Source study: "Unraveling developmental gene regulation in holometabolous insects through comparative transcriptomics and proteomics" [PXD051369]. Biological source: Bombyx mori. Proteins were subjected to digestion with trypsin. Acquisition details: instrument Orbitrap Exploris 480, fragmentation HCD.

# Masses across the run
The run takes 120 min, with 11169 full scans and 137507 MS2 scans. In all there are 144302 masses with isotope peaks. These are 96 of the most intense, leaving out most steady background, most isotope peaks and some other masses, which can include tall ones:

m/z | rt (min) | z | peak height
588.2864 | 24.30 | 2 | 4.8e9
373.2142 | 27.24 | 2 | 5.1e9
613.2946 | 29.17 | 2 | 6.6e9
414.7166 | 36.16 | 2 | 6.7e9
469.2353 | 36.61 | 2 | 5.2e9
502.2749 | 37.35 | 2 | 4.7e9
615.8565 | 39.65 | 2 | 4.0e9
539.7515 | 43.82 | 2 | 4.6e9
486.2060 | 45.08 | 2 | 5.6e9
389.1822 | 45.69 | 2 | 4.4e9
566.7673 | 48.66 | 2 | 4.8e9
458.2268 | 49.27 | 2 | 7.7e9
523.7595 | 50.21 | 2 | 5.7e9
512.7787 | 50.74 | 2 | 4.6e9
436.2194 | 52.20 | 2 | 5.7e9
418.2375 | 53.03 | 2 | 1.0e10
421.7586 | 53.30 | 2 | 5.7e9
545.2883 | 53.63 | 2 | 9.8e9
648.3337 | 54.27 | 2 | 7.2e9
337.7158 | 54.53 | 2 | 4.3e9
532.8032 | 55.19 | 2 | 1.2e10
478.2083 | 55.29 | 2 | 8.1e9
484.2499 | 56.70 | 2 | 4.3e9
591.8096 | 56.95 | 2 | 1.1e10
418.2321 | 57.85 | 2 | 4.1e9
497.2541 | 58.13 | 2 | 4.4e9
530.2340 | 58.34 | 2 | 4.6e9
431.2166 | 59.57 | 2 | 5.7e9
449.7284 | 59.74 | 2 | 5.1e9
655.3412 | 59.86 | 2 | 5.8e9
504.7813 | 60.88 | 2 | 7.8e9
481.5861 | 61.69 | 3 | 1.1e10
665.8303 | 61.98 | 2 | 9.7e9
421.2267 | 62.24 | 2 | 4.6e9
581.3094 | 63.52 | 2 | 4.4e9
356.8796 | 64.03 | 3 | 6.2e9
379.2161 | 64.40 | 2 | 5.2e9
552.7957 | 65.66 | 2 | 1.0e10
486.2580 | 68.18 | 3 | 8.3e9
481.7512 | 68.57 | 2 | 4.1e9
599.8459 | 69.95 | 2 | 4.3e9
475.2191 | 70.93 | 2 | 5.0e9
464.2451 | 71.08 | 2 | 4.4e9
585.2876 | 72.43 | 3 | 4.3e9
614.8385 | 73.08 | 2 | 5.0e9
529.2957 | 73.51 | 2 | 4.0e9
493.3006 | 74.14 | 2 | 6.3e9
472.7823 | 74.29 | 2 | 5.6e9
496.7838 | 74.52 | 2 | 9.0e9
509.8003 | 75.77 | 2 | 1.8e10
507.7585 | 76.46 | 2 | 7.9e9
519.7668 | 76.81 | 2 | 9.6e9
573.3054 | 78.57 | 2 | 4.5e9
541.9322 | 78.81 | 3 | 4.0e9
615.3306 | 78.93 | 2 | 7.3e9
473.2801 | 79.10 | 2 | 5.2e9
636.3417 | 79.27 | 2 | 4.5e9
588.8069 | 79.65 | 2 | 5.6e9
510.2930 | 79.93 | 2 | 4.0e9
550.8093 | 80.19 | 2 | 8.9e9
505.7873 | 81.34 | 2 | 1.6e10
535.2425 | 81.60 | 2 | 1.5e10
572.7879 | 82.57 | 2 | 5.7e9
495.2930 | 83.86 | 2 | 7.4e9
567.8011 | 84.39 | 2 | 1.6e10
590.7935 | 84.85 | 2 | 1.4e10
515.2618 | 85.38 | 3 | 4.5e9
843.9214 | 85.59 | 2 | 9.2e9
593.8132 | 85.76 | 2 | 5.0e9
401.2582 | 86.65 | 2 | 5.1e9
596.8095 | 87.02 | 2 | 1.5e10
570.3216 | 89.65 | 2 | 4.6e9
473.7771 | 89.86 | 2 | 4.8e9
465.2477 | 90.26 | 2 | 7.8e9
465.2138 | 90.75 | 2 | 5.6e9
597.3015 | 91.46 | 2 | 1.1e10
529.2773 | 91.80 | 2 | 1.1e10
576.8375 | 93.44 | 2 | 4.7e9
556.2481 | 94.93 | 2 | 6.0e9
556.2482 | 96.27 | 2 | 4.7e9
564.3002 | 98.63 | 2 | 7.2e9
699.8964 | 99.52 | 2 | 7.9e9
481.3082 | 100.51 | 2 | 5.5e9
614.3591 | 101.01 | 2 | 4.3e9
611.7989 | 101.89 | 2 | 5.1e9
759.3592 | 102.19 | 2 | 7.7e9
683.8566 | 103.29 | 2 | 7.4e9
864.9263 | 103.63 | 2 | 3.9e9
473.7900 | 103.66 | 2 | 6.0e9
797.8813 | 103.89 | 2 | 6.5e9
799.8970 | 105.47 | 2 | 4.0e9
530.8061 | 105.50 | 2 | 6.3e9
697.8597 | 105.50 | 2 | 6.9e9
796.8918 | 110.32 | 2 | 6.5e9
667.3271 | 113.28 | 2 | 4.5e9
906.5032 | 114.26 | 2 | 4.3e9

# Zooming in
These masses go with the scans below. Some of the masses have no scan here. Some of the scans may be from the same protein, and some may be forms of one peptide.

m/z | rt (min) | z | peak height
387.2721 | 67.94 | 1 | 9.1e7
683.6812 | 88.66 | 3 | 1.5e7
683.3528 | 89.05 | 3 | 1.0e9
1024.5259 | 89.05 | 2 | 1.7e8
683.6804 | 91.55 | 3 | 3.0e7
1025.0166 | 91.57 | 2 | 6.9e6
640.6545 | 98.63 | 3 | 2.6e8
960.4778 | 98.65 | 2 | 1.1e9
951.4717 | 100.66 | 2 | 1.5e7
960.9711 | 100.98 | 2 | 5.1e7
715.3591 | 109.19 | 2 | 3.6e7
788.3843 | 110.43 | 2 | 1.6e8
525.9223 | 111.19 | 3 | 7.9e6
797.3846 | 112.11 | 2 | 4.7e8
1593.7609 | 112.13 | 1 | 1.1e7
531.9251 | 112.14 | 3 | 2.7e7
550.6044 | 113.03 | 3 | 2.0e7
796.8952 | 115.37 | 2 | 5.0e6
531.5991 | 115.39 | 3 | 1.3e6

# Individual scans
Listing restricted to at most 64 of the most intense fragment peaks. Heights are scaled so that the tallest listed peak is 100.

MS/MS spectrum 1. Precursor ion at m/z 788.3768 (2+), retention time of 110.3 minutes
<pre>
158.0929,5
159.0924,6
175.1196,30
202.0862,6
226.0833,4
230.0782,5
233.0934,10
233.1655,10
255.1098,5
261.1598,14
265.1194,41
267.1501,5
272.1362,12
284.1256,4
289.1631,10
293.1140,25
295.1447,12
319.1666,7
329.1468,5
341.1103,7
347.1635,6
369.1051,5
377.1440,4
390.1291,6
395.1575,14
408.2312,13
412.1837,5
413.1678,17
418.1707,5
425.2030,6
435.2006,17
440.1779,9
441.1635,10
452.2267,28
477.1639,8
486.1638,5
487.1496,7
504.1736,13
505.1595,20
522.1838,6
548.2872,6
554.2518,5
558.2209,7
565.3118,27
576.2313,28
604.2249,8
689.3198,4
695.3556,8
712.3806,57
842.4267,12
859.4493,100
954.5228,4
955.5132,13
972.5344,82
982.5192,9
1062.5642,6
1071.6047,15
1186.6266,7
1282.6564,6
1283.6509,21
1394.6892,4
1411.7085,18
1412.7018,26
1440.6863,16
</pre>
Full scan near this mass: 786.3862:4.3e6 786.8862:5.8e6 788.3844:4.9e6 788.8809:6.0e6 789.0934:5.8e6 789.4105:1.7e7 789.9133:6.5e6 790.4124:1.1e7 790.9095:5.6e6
Proposed peptide: YEN(-nh3)DVLFFIYNR - very likely
From: Low molecular mass lipoprotein PBMHP-12 (P09335) (or a close relative)
Interpreted peaks:
<pre>
158.0929,5 "y1-NH3"
159.0924,6 "?"
175.1196,30 "y1"
202.0862,6 "?"
226.0833,4 "?"
230.0782,5 "?"
233.0934,10 "?"
233.1655,10 "int. LF-CO"
255.1098,5 "?"
261.1598,14 "int. LF"
265.1194,41 "a2"
267.1501,5 "int. FF-CO"
272.1362,12 "y2-NH3"
284.1256,4 "?"
289.1631,10 "y2"
293.1140,25 "b2"
295.1447,12 "int. FF"
319.1666,7 "?"
329.1468,5 "?"
341.1103,7 "?"
347.1635,6 "?"
369.1051,5 "?"
377.1440,4 "?"
390.1291,6 "b3"
395.1575,14 "?"
408.2312,13 "int. LFF"
412.1837,5 "?"
413.1678,17 "?"
418.1707,5 "?"
425.2030,6 "int. N(-nh3)DVL"
435.2006,17 "y3-NH3"
440.1779,9 "?"
441.1635,10 "int. EN(-nh3)DV"
452.2267,28 "y3"
477.1639,8 "a4"
486.1638,5 "?"
487.1496,7 "b4-H2O"
504.1736,13 "?"
505.1595,20 "b4"
522.1838,6 "?"
548.2872,6 "y4-NH3"
554.2518,5 "?"
558.2209,7 "?"
565.3118,27 "y4"
576.2313,28 "a5"
604.2249,8 "b5"
689.3198,4 "?"
695.3556,8 "y5-NH3"
712.3806,57 "y5"
842.4267,12 "y6-NH3"
859.4493,100 "y6"
954.5228,4 "?"
955.5132,13 "y7-NH3"
972.5344,82 "y7"
982.5192,9 "?"
1062.5642,6 "?"
1071.6047,15 "y8"
1186.6266,7 "y9"
1282.6564,6 "?"
1283.6509,21 "y10"
1394.6892,4 "y11-H2O"
1411.7085,18 "?"
1412.7018,26 "y11"
1440.6863,16 "?"
</pre>

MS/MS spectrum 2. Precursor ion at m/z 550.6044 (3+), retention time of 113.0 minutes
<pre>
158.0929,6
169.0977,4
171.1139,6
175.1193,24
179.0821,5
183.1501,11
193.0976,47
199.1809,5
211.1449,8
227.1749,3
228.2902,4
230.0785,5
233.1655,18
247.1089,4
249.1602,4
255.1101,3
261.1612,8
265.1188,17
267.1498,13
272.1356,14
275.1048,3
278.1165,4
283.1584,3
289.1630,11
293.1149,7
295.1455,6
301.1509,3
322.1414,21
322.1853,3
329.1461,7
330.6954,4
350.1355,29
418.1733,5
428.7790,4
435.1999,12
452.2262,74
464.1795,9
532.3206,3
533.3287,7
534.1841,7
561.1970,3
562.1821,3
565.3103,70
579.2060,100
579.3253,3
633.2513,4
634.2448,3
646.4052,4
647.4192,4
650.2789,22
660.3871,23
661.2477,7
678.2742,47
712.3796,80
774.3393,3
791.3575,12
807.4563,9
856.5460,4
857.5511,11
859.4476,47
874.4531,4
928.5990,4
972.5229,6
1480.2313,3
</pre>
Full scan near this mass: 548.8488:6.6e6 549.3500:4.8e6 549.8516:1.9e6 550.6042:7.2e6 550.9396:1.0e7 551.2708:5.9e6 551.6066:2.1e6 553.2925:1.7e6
Against scan 1, this peptide measures about 74.05 Da heavier. The peaks in common include scan 1's y1, y2, y3, y4, y5, y6 and y7. Shifted by that mass: that scan's b3 to 464.1795, b4 to 579.2060, b5 to 678.2742.
Proposed peptide: (cam)-YENDVLFFIYNR - toss-up; YE(cam)NDVLFFIYNR - long shot
Same sequence; the site is what is uncertain.
From: Low molecular mass lipoprotein PBMHP-12 (P09335) (or a close relative), if the peptide is right
Interpreted peaks (first sequence):
<pre>
158.0929,6 "y1-NH3"
169.0977,4 "?"
171.1139,6 "?"
175.1193,24 "y1"
179.0821,5 "?"
183.1501,11 "?"
193.0976,47 "a1"
199.1809,5 "?"
211.1449,8 "?"
227.1749,3 "?"
228.2902,4 "?"
230.0785,5 "int. ND"
233.1655,18 "int. LF-CO"
247.1089,4 "?"
249.1602,4 "?"
255.1101,3 "?"
261.1612,8 "int. LF"
265.1188,17 "?"
267.1498,13 "int. FF-CO"
272.1356,14 "y2-NH3"
275.1048,3 "?"
278.1165,4 "int. YN"
283.1584,3 "y4++"
289.1630,11 "y2"
293.1149,7 "?"
295.1455,6 "int. FF"
301.1509,3 "?"
322.1414,21 "a2"
322.1853,3 "?"
329.1461,7 "int. NDV"
330.6954,4 "?"
350.1355,29 "b2"
418.1733,5 "?"
428.7790,4 "?"
435.1999,12 "y3-NH3"
452.2262,74 "y3"
464.1795,9 "b3"
532.3206,3 "?"
533.3287,7 "?"
534.1841,7 "?"
561.1970,3 "b4-H2O"
562.1821,3 "b4-NH3"
565.3103,70 "y4"
579.2060,100 "b4"
579.3253,3 "?"
633.2513,4 "?"
634.2448,3 "?"
646.4052,4 "?"
647.4192,4 "?"
650.2789,22 "a5"
660.3871,23 "?"
661.2477,7 "b5-NH3"
678.2742,47 "b5"
712.3796,80 "y5"
774.3393,3 "b6-NH3"
791.3575,12 "b6"
807.4563,9 "?"
856.5460,4 "?"
857.5511,11 "?"
859.4476,47 "y6"
874.4531,4 "?"
928.5990,4 "?"
972.5229,6 "y7"
1480.2313,3 "?"
</pre>

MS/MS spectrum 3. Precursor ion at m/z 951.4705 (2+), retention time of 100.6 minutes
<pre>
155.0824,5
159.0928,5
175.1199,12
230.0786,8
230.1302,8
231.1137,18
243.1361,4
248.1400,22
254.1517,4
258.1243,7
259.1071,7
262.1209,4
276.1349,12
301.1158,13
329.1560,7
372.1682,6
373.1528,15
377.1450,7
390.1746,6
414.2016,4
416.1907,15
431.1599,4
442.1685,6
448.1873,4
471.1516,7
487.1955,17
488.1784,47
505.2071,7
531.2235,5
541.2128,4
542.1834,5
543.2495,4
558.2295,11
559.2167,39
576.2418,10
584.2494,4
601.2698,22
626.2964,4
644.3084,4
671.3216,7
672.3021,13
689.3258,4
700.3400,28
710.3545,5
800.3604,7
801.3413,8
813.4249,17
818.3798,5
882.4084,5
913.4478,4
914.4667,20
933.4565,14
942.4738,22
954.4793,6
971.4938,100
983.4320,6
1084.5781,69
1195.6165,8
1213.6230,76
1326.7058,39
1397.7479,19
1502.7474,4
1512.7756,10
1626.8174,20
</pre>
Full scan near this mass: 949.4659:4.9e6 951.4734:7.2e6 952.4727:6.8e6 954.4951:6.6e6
Proposed peptide: QFNDALELGTIVNASGD(-h2o)R - very likely
From: Low molecular mass lipoprotein PBMHP-12 (P09335)
Interpreted peaks:
<pre>
155.0824,5 "?"
159.0928,5 "?"
175.1199,12 "y1"
230.0786,8 "int. ND"
230.1302,8 "?"
231.1137,18 "?"
243.1361,4 "int. LE"
248.1400,22 "a2"
254.1517,4 "?"
258.1243,7 "b2-H2O"
259.1071,7 "b2-NH3"
262.1209,4 "int. FN"
276.1349,12 "b2"
301.1158,13 "int. NDA"
329.1560,7 "y3"
372.1682,6 "b3-H2O"
373.1528,15 "b3-NH3"
377.1450,7 "int. FND"
390.1746,6 "b3"
414.2016,4 "int. NDAL"
416.1907,15 "y4"
431.1599,4 "?"
442.1685,6 "?"
448.1873,4 "int. FNDA"
471.1516,7 "?"
487.1955,17 "b4-H2O"
488.1784,47 "b4-NH3"
505.2071,7 "b4"
531.2235,5 "?"
541.2128,4 "?"
542.1834,5 "?"
543.2495,4 "?"
558.2295,11 "b5-H2O"
559.2167,39 "b5-NH3"
576.2418,10 "b5"
584.2494,4 "y6-NH3"
601.2698,22 "y6"
626.2964,4 "?"
644.3084,4 "?"
671.3216,7 "b6-H2O"
672.3021,13 "b6-NH3"
689.3258,4 "b6"
700.3400,28 "y7"
710.3545,5 "?"
800.3604,7 "b7-H2O"
801.3413,8 "b7-NH3"
813.4249,17 "y8"
818.3798,5 "b7"
882.4084,5 "?"
913.4478,4 "b8-H2O"
914.4667,20 "y9"
933.4565,14 "?"
942.4738,22 "precursor-H2O++"
954.4793,6 "y10-NH3"
971.4938,100 "y10"
983.4320,6 "?"
1084.5781,69 "y11"
1195.6165,8 "y12-H2O"
1213.6230,76 "y12"
1326.7058,39 "y13"
1397.7479,19 "y14"
1502.7474,4 "?"
1512.7756,10 "y15"
1626.8174,20 "y16"
</pre>

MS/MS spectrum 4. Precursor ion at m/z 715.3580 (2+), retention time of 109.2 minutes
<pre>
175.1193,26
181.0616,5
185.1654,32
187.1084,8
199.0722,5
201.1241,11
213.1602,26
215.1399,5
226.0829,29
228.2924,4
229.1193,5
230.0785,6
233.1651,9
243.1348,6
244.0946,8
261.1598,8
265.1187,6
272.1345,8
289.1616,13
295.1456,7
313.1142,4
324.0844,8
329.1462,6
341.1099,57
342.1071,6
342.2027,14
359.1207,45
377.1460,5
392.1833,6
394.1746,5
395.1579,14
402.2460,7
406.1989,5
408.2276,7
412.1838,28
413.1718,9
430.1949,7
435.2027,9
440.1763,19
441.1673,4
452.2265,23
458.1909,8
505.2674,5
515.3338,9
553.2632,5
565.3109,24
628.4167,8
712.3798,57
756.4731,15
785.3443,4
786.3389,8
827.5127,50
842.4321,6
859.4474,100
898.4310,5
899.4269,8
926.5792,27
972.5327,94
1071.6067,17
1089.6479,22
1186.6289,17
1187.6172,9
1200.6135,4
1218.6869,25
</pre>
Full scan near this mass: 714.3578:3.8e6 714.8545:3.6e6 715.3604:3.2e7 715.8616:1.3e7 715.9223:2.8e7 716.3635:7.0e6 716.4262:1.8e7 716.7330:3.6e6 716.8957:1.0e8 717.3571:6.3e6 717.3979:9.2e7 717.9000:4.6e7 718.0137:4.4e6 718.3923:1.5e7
Against scan 1, the neutral mass is about 146.04 Da lighter. Recurring here: scan 1's y2, y3, y4, y5, y6, y7, y8 and y9. Moved by the same mass: scan 1's b3 to 244.0946 (b2 here), b4 to 359.1207 (b3 here), b5 to 458.1909 (b4 here).
Proposed peptide: ENDVLFFIYNR - near certain
From: Low molecular mass lipoprotein PBMHP-12 (P09335) (or a close relative)
Interpreted peaks:
<pre>
175.1193,26 "y1"
181.0616,5 "?"
185.1654,32 "int. VL-CO"
187.1084,8 "?"
199.0722,5 "?"
201.1241,11 "?"
213.1602,26 "int. VL"
215.1399,5 "?"
226.0829,29 "b2-H2O"
228.2924,4 "?"
229.1193,5 "?"
230.0785,6 "int. ND"
233.1651,9 "int. LF-CO"
243.1348,6 "?"
244.0946,8 "b2"
261.1598,8 "int. LF"
265.1187,6 "?"
272.1345,8 "y2-NH3"
289.1616,13 "y2"
295.1456,7 "int. FF"
313.1142,4 "?"
324.0844,8 "?"
329.1462,6 "int. NDV"
341.1099,57 "b3-H2O"
342.1071,6 "?"
342.2027,14 "?"
359.1207,45 "b3"
377.1460,5 "?"
392.1833,6 "?"
394.1746,5 "?"
395.1579,14 "?"
402.2460,7 "?"
406.1989,5 "?"
408.2276,7 "int. LFF"
412.1838,28 "?"
413.1718,9 "?"
430.1949,7 "a4"
435.2027,9 "y3-NH3"
440.1763,19 "b4-H2O"
441.1673,4 "b4-NH3"
452.2265,23 "y3"
458.1909,8 "b4"
505.2674,5 "?"
515.3338,9 "?"
553.2632,5 "b5-H2O"
565.3109,24 "y4"
628.4167,8 "?"
712.3798,57 "y5"
756.4731,15 "?"
785.3443,4 "?"
786.3389,8 "?"
827.5127,50 "?"
842.4321,6 "?"
859.4474,100 "y6"
898.4310,5 "?"
899.4269,8 "?"
926.5792,27 "?"
972.5327,94 "y7"
1071.6067,17 "y8"
1089.6479,22 "?"
1186.6289,17 "y9"
1187.6172,9 "?"
1200.6135,4 "?"
1218.6869,25 "?"
</pre>

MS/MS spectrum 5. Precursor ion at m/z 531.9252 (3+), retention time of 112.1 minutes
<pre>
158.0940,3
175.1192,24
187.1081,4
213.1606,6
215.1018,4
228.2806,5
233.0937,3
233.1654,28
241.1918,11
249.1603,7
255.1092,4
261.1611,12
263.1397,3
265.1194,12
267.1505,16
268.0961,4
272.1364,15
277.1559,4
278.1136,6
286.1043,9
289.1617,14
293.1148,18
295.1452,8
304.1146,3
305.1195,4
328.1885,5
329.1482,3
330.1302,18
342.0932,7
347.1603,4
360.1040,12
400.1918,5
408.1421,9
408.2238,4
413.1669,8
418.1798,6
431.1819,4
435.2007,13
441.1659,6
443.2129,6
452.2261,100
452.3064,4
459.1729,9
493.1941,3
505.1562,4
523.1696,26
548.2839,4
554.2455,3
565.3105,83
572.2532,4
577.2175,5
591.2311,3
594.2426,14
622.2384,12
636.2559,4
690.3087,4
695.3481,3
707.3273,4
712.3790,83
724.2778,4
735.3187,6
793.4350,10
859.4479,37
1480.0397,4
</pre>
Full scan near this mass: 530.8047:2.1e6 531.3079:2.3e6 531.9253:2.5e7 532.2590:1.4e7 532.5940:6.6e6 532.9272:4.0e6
Relative to scan 1, the neutral mass is about 18.01 Da heavier. The peaks in common include scan 1's b2, y1, y2, y3, y4, y5 and y6. Moved by the same mass: scan 1's b3 to 408.1421, b4 to 523.1696, b5 to 622.2384.
Proposed peptide: YEN(deam)DVLFFIYNR - near certain
From: Low molecular mass lipoprotein PBMHP-12 (P09335) (or a close relative)
Interpreted peaks:
<pre>
158.0940,3 "y1-NH3"
175.1192,24 "y1"
187.1081,4 "int. DV-CO"
213.1606,6 "int. VL"
215.1018,4 "int. DV"
228.2806,5 "?"
233.0937,3 "?"
233.1654,28 "int. LF-CO"
241.1918,11 "?"
249.1603,7 "int. IY-CO"
255.1092,4 "?"
261.1611,12 "int. LF"
263.1397,3 "?"
265.1194,12 "a2"
267.1505,16 "int. FF-CO"
268.0961,4 "?"
272.1364,15 "y2-NH3"
277.1559,4 "int. IY"
278.1136,6 "int. YN"
286.1043,9 "?"
289.1617,14 "y2"
293.1148,18 "b2"
295.1452,8 "int. FF"
304.1146,3 "?"
305.1195,4 "?"
328.1885,5 "int. DVL"
329.1482,3 "?"
330.1302,18 "int. N(deam)DV"
342.0932,7 "int. EN(deam)D-H2O"
347.1603,4 "?"
360.1040,12 "int. EN(deam)D"
400.1918,5 "?"
408.1421,9 "b3"
408.2238,4 "?"
413.1669,8 "?"
418.1798,6 "?"
431.1819,4 "?"
435.2007,13 "y3-NH3"
441.1659,6 "?"
443.2129,6 "int. N(deam)DVL"
452.2261,100 "y3"
452.3064,4 "?"
459.1729,9 "int. EN(deam)DV"
493.1941,3 "?"
505.1562,4 "b4-H2O"
523.1696,26 "b4"
548.2839,4 "y4-NH3"
554.2455,3 "?"
565.3105,83 "y4"
572.2532,4 "?"
577.2175,5 "?"
591.2311,3 "?"
594.2426,14 "a5"
622.2384,12 "b5"
636.2559,4 "?"
690.3087,4 "?"
695.3481,3 "y5-NH3"
707.3273,4 "y11-NH3++"
712.3790,83 "y5"
724.2778,4 "?"
735.3187,6 "b6"
793.4350,10 "?"
859.4479,37 "y6"
1480.0397,4 "?"
</pre>

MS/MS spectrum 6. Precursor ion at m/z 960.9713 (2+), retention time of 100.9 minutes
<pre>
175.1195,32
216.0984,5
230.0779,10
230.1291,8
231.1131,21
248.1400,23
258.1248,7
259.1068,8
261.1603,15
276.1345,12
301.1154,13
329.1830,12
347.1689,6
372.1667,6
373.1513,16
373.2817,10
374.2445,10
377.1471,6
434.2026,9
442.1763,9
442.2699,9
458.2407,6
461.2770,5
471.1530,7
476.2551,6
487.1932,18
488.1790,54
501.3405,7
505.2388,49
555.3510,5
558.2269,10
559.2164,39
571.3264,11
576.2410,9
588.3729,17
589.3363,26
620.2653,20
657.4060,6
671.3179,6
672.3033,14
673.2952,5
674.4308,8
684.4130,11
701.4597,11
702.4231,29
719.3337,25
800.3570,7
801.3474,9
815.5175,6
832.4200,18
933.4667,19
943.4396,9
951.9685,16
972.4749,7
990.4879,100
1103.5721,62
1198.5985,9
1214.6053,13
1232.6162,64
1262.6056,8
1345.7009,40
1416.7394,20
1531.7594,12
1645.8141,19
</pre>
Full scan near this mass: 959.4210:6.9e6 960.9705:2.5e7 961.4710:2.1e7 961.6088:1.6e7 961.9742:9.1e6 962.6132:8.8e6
Against scan 3, this peptide measures about 19.00 Da heavier. Recurring here: that scan's b2, b5 and y1. Moved by the same mass: scan 3's y6 to 620.2653, y7 to 719.3337, y8 to 832.4200, y9 to 933.4667, y10 to 990.4879.
Proposed peptide: QFNDALELGTIVN(deam)ASGDR - near certain
From: Low molecular mass lipoprotein PBMHP-12 (P09335)
Interpreted peaks:
<pre>
175.1195,32 "y1"
216.0984,5 "int. ASG"
230.0779,10 "int. ND"
230.1291,8 "?"
231.1131,21 "?"
248.1400,23 "a2"
258.1248,7 "b2-H2O"
259.1068,8 "b2-NH3"
261.1603,15 "?"
276.1345,12 "b2"
301.1154,13 "int. NDA"
329.1830,12 "?"
347.1689,6 "y3"
372.1667,6 "b3-H2O"
373.1513,16 "b3-NH3"
373.2817,10 "?"
374.2445,10 "?"
377.1471,6 "int. FND"
434.2026,9 "y4"
442.1763,9 "?"
442.2699,9 "?"
458.2407,6 "?"
461.2770,5 "?"
471.1530,7 "?"
476.2551,6 "?"
487.1932,18 "b4-H2O"
488.1790,54 "b4-NH3"
501.3405,7 "?"
505.2388,49 "y5"
555.3510,5 "?"
558.2269,10 "b5-H2O"
559.2164,39 "b5-NH3"
571.3264,11 "?"
576.2410,9 "b5"
588.3729,17 "?"
589.3363,26 "?"
620.2653,20 "y6"
657.4060,6 "?"
671.3179,6 "b6-H2O"
672.3033,14 "b6-NH3"
673.2952,5 "?"
674.4308,8 "?"
684.4130,11 "?"
701.4597,11 "?"
702.4231,29 "?"
719.3337,25 "y7"
800.3570,7 "b7-H2O"
801.3474,9 "b7-NH3"
815.5175,6 "?"
832.4200,18 "y8"
933.4667,19 "y9"
943.4396,9 "?"
951.9685,16 "precursor-H2O++"
972.4749,7 "y10-H2O"
990.4879,100 "y10"
1103.5721,62 "y11"
1198.5985,9 "?"
1214.6053,13 "y12-H2O"
1232.6162,64 "y12"
1262.6056,8 "?"
1345.7009,40 "y13"
1416.7394,20 "y14"
1531.7594,12 "y15"
1645.8141,19 "y16"
</pre>

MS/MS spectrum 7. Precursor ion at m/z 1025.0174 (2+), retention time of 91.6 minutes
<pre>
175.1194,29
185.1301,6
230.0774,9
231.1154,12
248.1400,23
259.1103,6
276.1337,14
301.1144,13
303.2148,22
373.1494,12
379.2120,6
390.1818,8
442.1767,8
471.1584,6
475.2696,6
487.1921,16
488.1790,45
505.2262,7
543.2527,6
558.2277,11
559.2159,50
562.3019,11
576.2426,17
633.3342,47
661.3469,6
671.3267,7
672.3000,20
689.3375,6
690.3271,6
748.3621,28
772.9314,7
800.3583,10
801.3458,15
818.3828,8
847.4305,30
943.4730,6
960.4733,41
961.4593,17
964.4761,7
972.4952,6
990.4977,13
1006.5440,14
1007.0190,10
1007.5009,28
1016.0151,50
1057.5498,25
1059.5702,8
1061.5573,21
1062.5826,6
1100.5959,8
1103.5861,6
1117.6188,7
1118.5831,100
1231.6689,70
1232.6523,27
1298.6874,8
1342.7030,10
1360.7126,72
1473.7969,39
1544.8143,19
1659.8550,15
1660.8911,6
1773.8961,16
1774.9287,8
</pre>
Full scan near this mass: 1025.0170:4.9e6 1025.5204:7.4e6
Relative to scan 6, the neutral mass is about 128.09 Da heavier. The peaks in common include that scan's b2 and b5. Moved by the same mass: that scan's y1 to 303.2148 (y2 here), y3 to 475.2696 (y4 here), y4 to 562.3019 (y5 here), y5 to 633.3342 (y6 here), y6 to 748.3621 (y7 here).
Proposed peptide: QFNDALELGTIVN(deam)ASGDRK - near certain
From: Low molecular mass lipoprotein PBMHP-12 (P09335)
Interpreted peaks:
<pre>
175.1194,29 "?"
185.1301,6 "int. AL"
230.0774,9 "int. ND"
231.1154,12 "?"
248.1400,23 "a2"
259.1103,6 "b2-NH3"
276.1337,14 "b2"
301.1144,13 "int. NDA"
303.2148,22 "y2"
373.1494,12 "b3-NH3"
379.2120,6 "?"
390.1818,8 "b3"
442.1767,8 "?"
471.1584,6 "?"
475.2696,6 "y4"
487.1921,16 "b4-H2O"
488.1790,45 "b4-NH3"
505.2262,7 "?"
543.2527,6 "?"
558.2277,11 "b5-H2O"
559.2159,50 "b5-NH3"
562.3019,11 "y5"
576.2426,17 "b5"
633.3342,47 "y6"
661.3469,6 "?"
671.3267,7 "b6-H2O"
672.3000,20 "b6-NH3"
689.3375,6 "b6"
690.3271,6 "?"
748.3621,28 "y7"
772.9314,7 "y15++"
800.3583,10 "b7-H2O"
801.3458,15 "b7-NH3"
818.3828,8 "b7"
847.4305,30 "y8"
943.4730,6 "y9-NH3"
960.4733,41 "?"
961.4593,17 "?"
964.4761,7 "?"
972.4952,6 "?"
990.4977,13 "?"
1006.5440,14 "?"
1007.0190,10 "?"
1007.5009,28 "?"
1016.0151,50 "precursor-H2O++"
1057.5498,25 "?"
1059.5702,8 "?"
1061.5573,21 "y10"
1062.5826,6 "?"
1100.5959,8 "?"
1103.5861,6 "?"
1117.6188,7 "?"
1118.5831,100 "y11"
1231.6689,70 "y12"
1232.6523,27 "?"
1298.6874,8 "?"
1342.7030,10 "y13-H2O"
1360.7126,72 "y13"
1473.7969,39 "y14"
1544.8143,19 "y15"
1659.8550,15 "y16"
1660.8911,6 "?"
1773.8961,16 "y17"
1774.9287,8 "?"
</pre>

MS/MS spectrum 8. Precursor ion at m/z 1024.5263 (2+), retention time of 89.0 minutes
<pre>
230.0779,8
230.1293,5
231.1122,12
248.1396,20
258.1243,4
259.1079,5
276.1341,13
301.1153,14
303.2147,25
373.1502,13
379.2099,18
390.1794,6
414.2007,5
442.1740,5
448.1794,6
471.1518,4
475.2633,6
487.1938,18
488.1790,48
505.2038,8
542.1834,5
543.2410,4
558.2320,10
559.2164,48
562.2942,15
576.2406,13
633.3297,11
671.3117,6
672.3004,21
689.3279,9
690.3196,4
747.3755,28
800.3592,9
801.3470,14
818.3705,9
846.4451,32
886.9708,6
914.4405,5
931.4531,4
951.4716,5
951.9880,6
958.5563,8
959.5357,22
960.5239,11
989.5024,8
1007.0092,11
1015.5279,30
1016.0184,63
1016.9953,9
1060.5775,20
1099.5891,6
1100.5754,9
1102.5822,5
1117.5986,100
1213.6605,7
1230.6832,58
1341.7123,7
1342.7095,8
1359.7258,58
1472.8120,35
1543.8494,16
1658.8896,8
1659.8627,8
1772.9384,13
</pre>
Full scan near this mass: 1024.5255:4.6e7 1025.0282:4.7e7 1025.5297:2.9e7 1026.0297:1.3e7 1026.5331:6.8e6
Relative to scan 7, the neutral mass is about 0.98 Da lighter. The peaks in common include scan 7's b3, b5, b6, b7, y2, y4, y5 and y6. Shifted by that mass: that scan's y7 to 747.3755, y8 to 846.4451, y10 to 1060.5775, y11 to 1117.5986, y12 to 1230.6832.
Proposed peptide: QFNDALELGTIVNASGDRK - near certain
From: Low molecular mass lipoprotein PBMHP-12 (P09335)
Interpreted peaks:
<pre>
230.0779,8 "int. ND"
230.1293,5 "?"
231.1122,12 "?"
248.1396,20 "a2"
258.1243,4 "b2-H2O"
259.1079,5 "b2-NH3"
276.1341,13 "b2"
301.1153,14 "int. NDA"
303.2147,25 "y2"
373.1502,13 "b3-NH3"
379.2099,18 "?"
390.1794,6 "b3"
414.2007,5 "int. NDAL"
442.1740,5 "?"
448.1794,6 "?"
471.1518,4 "?"
475.2633,6 "y4"
487.1938,18 "b4-H2O"
488.1790,48 "b4-NH3"
505.2038,8 "b4"
542.1834,5 "?"
543.2410,4 "?"
558.2320,10 "b5-H2O"
559.2164,48 "b5-NH3"
562.2942,15 "y5"
576.2406,13 "b5"
633.3297,11 "y6"
671.3117,6 "b6-H2O"
672.3004,21 "b6-NH3"
689.3279,9 "b6"
690.3196,4 "?"
747.3755,28 "y7"
800.3592,9 "b7-H2O"
801.3470,14 "b7-NH3"
818.3705,9 "b7"
846.4451,32 "y8"
886.9708,6 "y17++"
914.4405,5 "?"
931.4531,4 "b8"
951.4716,5 "b18++"
951.9880,6 "y18-NH3++"
958.5563,8 "?"
959.5357,22 "y9"
960.5239,11 "?"
989.5024,8 "?"
1007.0092,11 "?"
1015.5279,30 "precursor-H2O++"
1016.0184,63 "precursor-NH3++"
1016.9953,9 "?"
1060.5775,20 "y10"
1099.5891,6 "y11-H2O"
1100.5754,9 "y11-NH3"
1102.5822,5 "?"
1117.5986,100 "y11"
1213.6605,7 "y12-NH3"
1230.6832,58 "y12"
1341.7123,7 "y13-H2O"
1342.7095,8 "y13-NH3"
1359.7258,58 "y13"
1472.8120,35 "y14"
1543.8494,16 "y15"
1658.8896,8 "y16"
1659.8627,8 "?"
1772.9384,13 "?"
</pre>

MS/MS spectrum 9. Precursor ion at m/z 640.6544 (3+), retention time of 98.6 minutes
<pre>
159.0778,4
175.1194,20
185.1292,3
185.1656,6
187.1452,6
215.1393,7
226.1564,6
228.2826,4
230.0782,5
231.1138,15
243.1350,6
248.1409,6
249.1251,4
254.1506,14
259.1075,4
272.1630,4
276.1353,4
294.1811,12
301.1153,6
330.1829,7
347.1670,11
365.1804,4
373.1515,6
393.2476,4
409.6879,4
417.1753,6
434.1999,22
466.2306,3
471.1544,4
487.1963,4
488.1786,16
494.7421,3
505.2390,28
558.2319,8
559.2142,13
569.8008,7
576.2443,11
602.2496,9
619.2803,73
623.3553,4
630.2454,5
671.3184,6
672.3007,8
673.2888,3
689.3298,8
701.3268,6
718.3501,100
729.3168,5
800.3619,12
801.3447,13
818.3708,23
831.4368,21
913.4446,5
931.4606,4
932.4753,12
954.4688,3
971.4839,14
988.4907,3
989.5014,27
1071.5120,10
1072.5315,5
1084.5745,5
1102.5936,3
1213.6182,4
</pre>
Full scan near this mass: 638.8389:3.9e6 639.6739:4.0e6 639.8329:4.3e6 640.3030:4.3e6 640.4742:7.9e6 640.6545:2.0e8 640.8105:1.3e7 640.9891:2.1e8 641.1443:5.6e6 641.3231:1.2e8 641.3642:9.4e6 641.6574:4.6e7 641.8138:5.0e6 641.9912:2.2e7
Compared with scan 6, the neutral mass is about 0.99 Da lighter. Recurring here: scan 6's b2, b5, y1, y3, y4 and y5. Shifted by that mass: that scan's y6 to 619.2803, y7 to 718.3501, y8 to 831.4368, y9 to 932.4753, y10 to 989.5014.
Proposed peptide: QFNDALELGTIVNASGDR - near certain
From: Low molecular mass lipoprotein PBMHP-12 (P09335)
Interpreted peaks:
<pre>
159.0778,4 "int. GT"
175.1194,20 "y1"
185.1292,3 "int. AL"
185.1656,6 "?"
187.1452,6 "int. TI-CO"
215.1393,7 "int. TI"
226.1564,6 "?"
228.2826,4 "?"
230.0782,5 "int. ND"
231.1138,15 "?"
243.1350,6 "int. LE"
248.1409,6 "a2"
249.1251,4 "?"
254.1506,14 "int. LGT-H2O"
259.1075,4 "b2-NH3"
272.1630,4 "int. LGT"
276.1353,4 "b2"
294.1811,12 "?"
301.1153,6 "int. NDA"
330.1829,7 "?"
347.1670,11 "y3"
365.1804,4 "?"
373.1515,6 "b3-NH3"
393.2476,4 "?"
409.6879,4 "?"
417.1753,6 "y4-NH3"
434.1999,22 "y4"
466.2306,3 "?"
471.1544,4 "?"
487.1963,4 "b4-H2O"
488.1786,16 "b4-NH3"
494.7421,3 "?"
505.2390,28 "y5"
558.2319,8 "b5-H2O"
559.2142,13 "b5-NH3"
569.8008,7 "?"
576.2443,11 "b5"
602.2496,9 "y6-NH3"
619.2803,73 "y6"
623.3553,4 "?"
630.2454,5 "?"
671.3184,6 "b6-H2O"
672.3007,8 "b6-NH3"
673.2888,3 "?"
689.3298,8 "b6"
701.3268,6 "y7-NH3"
718.3501,100 "y7"
729.3168,5 "?"
800.3619,12 "b7-H2O"
801.3447,13 "b7-NH3"
818.3708,23 "b7"
831.4368,21 "y8"
913.4446,5 "b8-H2O"
931.4606,4 "b8"
932.4753,12 "y9"
954.4688,3 "?"
971.4839,14 "y10-H2O"
988.4907,3 "b9"
989.5014,27 "y10"
1071.5120,10 "b10-H2O"
1072.5315,5 "?"
1084.5745,5 "y11-H2O"
1102.5936,3 "y11"
1213.6182,4 "y12-H2O"
</pre>

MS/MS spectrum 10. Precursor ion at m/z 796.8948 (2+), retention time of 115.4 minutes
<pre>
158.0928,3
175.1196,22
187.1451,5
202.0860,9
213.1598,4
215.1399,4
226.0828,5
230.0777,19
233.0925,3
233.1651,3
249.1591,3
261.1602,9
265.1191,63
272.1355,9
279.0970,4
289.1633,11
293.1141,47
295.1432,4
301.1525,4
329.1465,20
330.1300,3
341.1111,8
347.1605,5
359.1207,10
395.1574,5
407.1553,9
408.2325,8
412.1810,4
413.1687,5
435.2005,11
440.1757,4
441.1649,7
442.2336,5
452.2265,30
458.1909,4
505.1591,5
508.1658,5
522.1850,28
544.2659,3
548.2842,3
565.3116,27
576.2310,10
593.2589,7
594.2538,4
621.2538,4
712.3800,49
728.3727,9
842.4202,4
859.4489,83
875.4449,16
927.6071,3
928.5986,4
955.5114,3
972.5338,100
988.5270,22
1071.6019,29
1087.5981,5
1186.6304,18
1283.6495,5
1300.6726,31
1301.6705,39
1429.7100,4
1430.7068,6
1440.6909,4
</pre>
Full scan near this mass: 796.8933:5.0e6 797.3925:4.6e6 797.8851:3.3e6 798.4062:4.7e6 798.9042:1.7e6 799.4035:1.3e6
Compared with scan 5, the neutral mass is about 0.98 Da lighter. The peaks in common include scan 5's b2, y1, y2, y3, y4, y5 and y6. Moved by the same mass: scan 5's b3 to 407.1553, b4 to 522.1850, b5 to 621.2538.
Proposed peptide: YENDVLFFIYNR - near certain
From: Low molecular mass lipoprotein PBMHP-12 (P09335) (or a close relative)
Interpreted peaks:
<pre>
158.0928,3 "y1-NH3"
175.1196,22 "y1"
187.1451,5 "?"
202.0860,9 "?"
213.1598,4 "int. VL"
215.1399,4 "?"
226.0828,5 "?"
230.0777,19 "int. ND"
233.0925,3 "?"
233.1651,3 "int. LF-CO"
249.1591,3 "?"
261.1602,9 "int. LF"
265.1191,63 "a2"
272.1355,9 "y2-NH3"
279.0970,4 "?"
289.1633,11 "y2"
293.1141,47 "b2"
295.1432,4 "int. FF"
301.1525,4 "?"
329.1465,20 "int. NDV"
330.1300,3 "?"
341.1111,8 "int. END-H2O"
347.1605,5 "?"
359.1207,10 "int. END"
395.1574,5 "?"
407.1553,9 "b3"
408.2325,8 "int. LFF"
412.1810,4 "?"
413.1687,5 "?"
435.2005,11 "y3-NH3"
440.1757,4 "?"
441.1649,7 "?"
442.2336,5 "int. NDVL"
452.2265,30 "y3"
458.1909,4 "int. ENDV"
505.1591,5 "b4-NH3"
508.1658,5 "?"
522.1850,28 "b4"
544.2659,3 "?"
548.2842,3 "y4-NH3"
565.3116,27 "y4"
576.2310,10 "?"
593.2589,7 "a5"
594.2538,4 "?"
621.2538,4 "b5"
712.3800,49 "y5"
728.3727,9 "?"
842.4202,4 "y6-NH3"
859.4489,83 "y6"
875.4449,16 "?"
927.6071,3 "?"
928.5986,4 "?"
955.5114,3 "y7-NH3"
972.5338,100 "y7"
988.5270,22 "?"
1071.6019,29 "y8"
1087.5981,5 "?"
1186.6304,18 "y9"
1283.6495,5 "y10-NH3"
1300.6726,31 "y10"
1301.6705,39 "y10 iso1"
1429.7100,4 "y11"
1430.7068,6 "y11 iso1"
1440.6909,4 "?"
</pre>

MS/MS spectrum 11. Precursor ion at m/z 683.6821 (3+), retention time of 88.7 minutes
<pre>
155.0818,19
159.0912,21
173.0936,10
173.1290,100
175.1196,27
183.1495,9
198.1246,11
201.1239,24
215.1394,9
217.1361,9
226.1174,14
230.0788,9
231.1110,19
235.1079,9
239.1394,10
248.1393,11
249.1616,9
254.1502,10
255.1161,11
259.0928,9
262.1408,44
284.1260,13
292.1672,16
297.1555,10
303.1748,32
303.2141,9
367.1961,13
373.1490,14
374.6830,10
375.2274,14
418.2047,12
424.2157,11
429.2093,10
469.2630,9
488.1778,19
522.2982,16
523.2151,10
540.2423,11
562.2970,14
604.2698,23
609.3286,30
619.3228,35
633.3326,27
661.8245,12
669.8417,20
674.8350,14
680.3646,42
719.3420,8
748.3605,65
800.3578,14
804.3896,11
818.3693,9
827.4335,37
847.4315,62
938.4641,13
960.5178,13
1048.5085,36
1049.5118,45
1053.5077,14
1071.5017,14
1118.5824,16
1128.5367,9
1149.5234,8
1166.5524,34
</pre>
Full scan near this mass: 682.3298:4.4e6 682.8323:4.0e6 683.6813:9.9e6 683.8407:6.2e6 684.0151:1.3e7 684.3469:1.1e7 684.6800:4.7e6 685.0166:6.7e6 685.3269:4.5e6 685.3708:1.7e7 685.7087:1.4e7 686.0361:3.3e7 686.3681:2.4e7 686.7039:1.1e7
The same neutral mass as scan 7, in a different charge state, but 3 min earlier. Shared peaks include scan 7's b7, y2, y5, y6, y7, y8 and y11.
Proposed peptide: QFNDALELGTIVN(deam)ASGDRK - very likely
From: Low molecular mass lipoprotein PBMHP-12 (P09335)
Interpreted peaks:
<pre>
155.0818,19 "?"
159.0912,21 "?"
173.0936,10 "?"
173.1290,100 "?"
175.1196,27 "?"
183.1495,9 "?"
198.1246,11 "?"
201.1239,24 "?"
215.1394,9 "?"
217.1361,9 "?"
226.1174,14 "?"
230.0788,9 "?"
231.1110,19 "?"
235.1079,9 "?"
239.1394,10 "?"
248.1393,11 "a2"
249.1616,9 "?"
254.1502,10 "?"
255.1161,11 "?"
259.0928,9 "?"
262.1408,44 "?"
284.1260,13 "?"
292.1672,16 "?"
297.1555,10 "?"
303.1748,32 "?"
303.2141,9 "y2"
367.1961,13 "?"
373.1490,14 "b3-NH3"
374.6830,10 "y7++"
375.2274,14 "?"
418.2047,12 "?"
424.2157,11 "y8++"
429.2093,10 "?"
469.2630,9 "?"
488.1778,19 "b4-NH3"
522.2982,16 "?"
523.2151,10 "?"
540.2423,11 "?"
562.2970,14 "y5"
604.2698,23 "?"
609.3286,30 "?"
619.3228,35 "?"
633.3326,27 "y6"
661.8245,12 "?"
669.8417,20 "?"
674.8350,14 "?"
680.3646,42 "?"
719.3420,8 "?"
748.3605,65 "y7"
800.3578,14 "b7-H2O"
804.3896,11 "?"
818.3693,9 "b7"
827.4335,37 "?"
847.4315,62 "y8"
938.4641,13 "?"
960.5178,13 "y9"
1048.5085,36 "?"
1049.5118,45 "?"
1053.5077,14 "?"
1071.5017,14 "?"
1118.5824,16 "y11"
1128.5367,9 "?"
1149.5234,8 "?"
1166.5524,34 "?"
</pre>

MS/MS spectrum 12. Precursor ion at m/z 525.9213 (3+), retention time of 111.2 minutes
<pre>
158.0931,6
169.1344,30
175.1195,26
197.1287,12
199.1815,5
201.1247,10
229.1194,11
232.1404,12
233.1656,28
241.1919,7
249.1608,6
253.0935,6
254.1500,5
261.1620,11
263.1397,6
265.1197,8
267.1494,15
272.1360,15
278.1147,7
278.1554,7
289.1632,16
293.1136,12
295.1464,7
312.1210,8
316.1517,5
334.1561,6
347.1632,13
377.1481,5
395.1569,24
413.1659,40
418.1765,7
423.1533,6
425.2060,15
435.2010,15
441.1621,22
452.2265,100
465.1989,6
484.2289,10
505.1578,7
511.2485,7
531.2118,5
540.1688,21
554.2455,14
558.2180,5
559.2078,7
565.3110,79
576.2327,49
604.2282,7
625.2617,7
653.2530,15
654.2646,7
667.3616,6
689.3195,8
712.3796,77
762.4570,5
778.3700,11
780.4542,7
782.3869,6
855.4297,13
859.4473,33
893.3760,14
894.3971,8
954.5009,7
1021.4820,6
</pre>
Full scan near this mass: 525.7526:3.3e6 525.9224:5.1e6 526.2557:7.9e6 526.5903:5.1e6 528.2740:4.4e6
The same neutral mass as scan 1, at another charge. The peaks in common include that scan's b4, b5, y1, y2, y3, y4, y5 and y6.
Proposed peptide: YEN(-nh3)DVLFFIYNR - likely
From: Low molecular mass lipoprotein PBMHP-12 (P09335) (or a close relative), if the peptide is right
Interpreted peaks:
<pre>
158.0931,6 "y1-NH3"
169.1344,30 "?"
175.1195,26 "y1"
197.1287,12 "?"
199.1815,5 "?"
201.1247,10 "?"
229.1194,11 "?"
232.1404,12 "?"
233.1656,28 "int. LF-CO"
241.1919,7 "?"
249.1608,6 "?"
253.0935,6 "?"
254.1500,5 "?"
261.1620,11 "int. LF"
263.1397,6 "?"
265.1197,8 "a2"
267.1494,15 "int. FF-CO"
272.1360,15 "y2-NH3"
278.1147,7 "int. YN"
278.1554,7 "?"
289.1632,16 "y2"
293.1136,12 "b2"
295.1464,7 "int. FF"
312.1210,8 "int. N(-nh3)DV"
316.1517,5 "?"
334.1561,6 "?"
347.1632,13 "?"
377.1481,5 "?"
395.1569,24 "?"
413.1659,40 "?"
418.1765,7 "?"
423.1533,6 "?"
425.2060,15 "int. N(-nh3)DVL"
435.2010,15 "y3-NH3"
441.1621,22 "int. EN(-nh3)DV"
452.2265,100 "y3"
465.1989,6 "?"
484.2289,10 "?"
505.1578,7 "b4"
511.2485,7 "?"
531.2118,5 "?"
540.1688,21 "?"
554.2455,14 "?"
558.2180,5 "?"
559.2078,7 "?"
565.3110,79 "y4"
576.2327,49 "a5"
604.2282,7 "b5"
625.2617,7 "?"
653.2530,15 "?"
654.2646,7 "?"
667.3616,6 "?"
689.3195,8 "?"
712.3796,77 "y5"
762.4570,5 "?"
778.3700,11 "?"
780.4542,7 "?"
782.3869,6 "?"
855.4297,13 "?"
859.4473,33 "y6"
893.3760,14 "?"
894.3971,8 "?"
954.5009,7 "?"
1021.4820,6 "?"
</pre>

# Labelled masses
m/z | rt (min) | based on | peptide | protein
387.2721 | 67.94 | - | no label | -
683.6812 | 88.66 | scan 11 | QFNDALELGTIVN(deam)ASGDRK | Low molecular mass lipoprotein PBMHP-12 (P09335)
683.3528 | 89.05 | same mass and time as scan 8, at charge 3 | QFNDALELGTIVNASGDRK | Low molecular mass lipoprotein PBMHP-12 (P09335)
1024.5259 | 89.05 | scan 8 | QFNDALELGTIVNASGDRK | Low molecular mass lipoprotein PBMHP-12 (P09335)
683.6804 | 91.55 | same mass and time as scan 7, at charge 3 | QFNDALELGTIVN(deam)ASGDRK | Low molecular mass lipoprotein PBMHP-12 (P09335)
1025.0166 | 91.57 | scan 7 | QFNDALELGTIVN(deam)ASGDRK | Low molecular mass lipoprotein PBMHP-12 (P09335)
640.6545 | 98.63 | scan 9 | QFNDALELGTIVNASGDR | Low molecular mass lipoprotein PBMHP-12 (P09335)
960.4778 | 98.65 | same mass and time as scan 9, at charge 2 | QFNDALELGTIVNASGDR | Low molecular mass lipoprotein PBMHP-12 (P09335)
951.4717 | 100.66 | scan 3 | QFNDALELGTIVNASGD(-h2o)R | Low molecular mass lipoprotein PBMHP-12 (P09335)
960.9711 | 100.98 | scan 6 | QFNDALELGTIVN(deam)ASGDR | Low molecular mass lipoprotein PBMHP-12 (P09335)
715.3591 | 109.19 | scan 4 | ENDVLFFIYNR | Low molecular mass lipoprotein PBMHP-12 (P09335) (or a close relative)
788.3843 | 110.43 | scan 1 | YEN(-nh3)DVLFFIYNR | Low molecular mass lipoprotein PBMHP-12 (P09335) (or a close relative)
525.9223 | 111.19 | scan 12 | YEN(-nh3)DVLFFIYNR (uncertain) | Low molecular mass lipoprotein PBMHP-12 (P09335) (or a close relative), if the peptide is right
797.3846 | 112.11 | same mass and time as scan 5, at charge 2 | YEN(deam)DVLFFIYNR | Low molecular mass lipoprotein PBMHP-12 (P09335) (or a close relative)
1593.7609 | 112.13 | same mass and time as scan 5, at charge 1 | YEN(deam)DVLFFIYNR | Low molecular mass lipoprotein PBMHP-12 (P09335) (or a close relative)
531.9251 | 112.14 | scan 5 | YEN(deam)DVLFFIYNR | Low molecular mass lipoprotein PBMHP-12 (P09335) (or a close relative)
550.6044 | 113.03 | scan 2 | (cam)-YENDVLFFIYNR (uncertain) | Low molecular mass lipoprotein PBMHP-12 (P09335) (or a close relative), if the peptide is right
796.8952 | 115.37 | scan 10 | YENDVLFFIYNR | Low molecular mass lipoprotein PBMHP-12 (P09335) (or a close relative)
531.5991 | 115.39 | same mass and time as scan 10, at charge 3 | YENDVLFFIYNR | Low molecular mass lipoprotein PBMHP-12 (P09335) (or a close relative)

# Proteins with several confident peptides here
- Scans 1, 3, 4, 5, 6, 7, 8, 9, 10 and 11: 4 peptides of Low molecular mass lipoprotein PBMHP-12 (P09335). These scans cover residues 212-242 of its 264 residues. 2 of the peptides could also come from a close relative. Scans 2 and 12 may belong here too.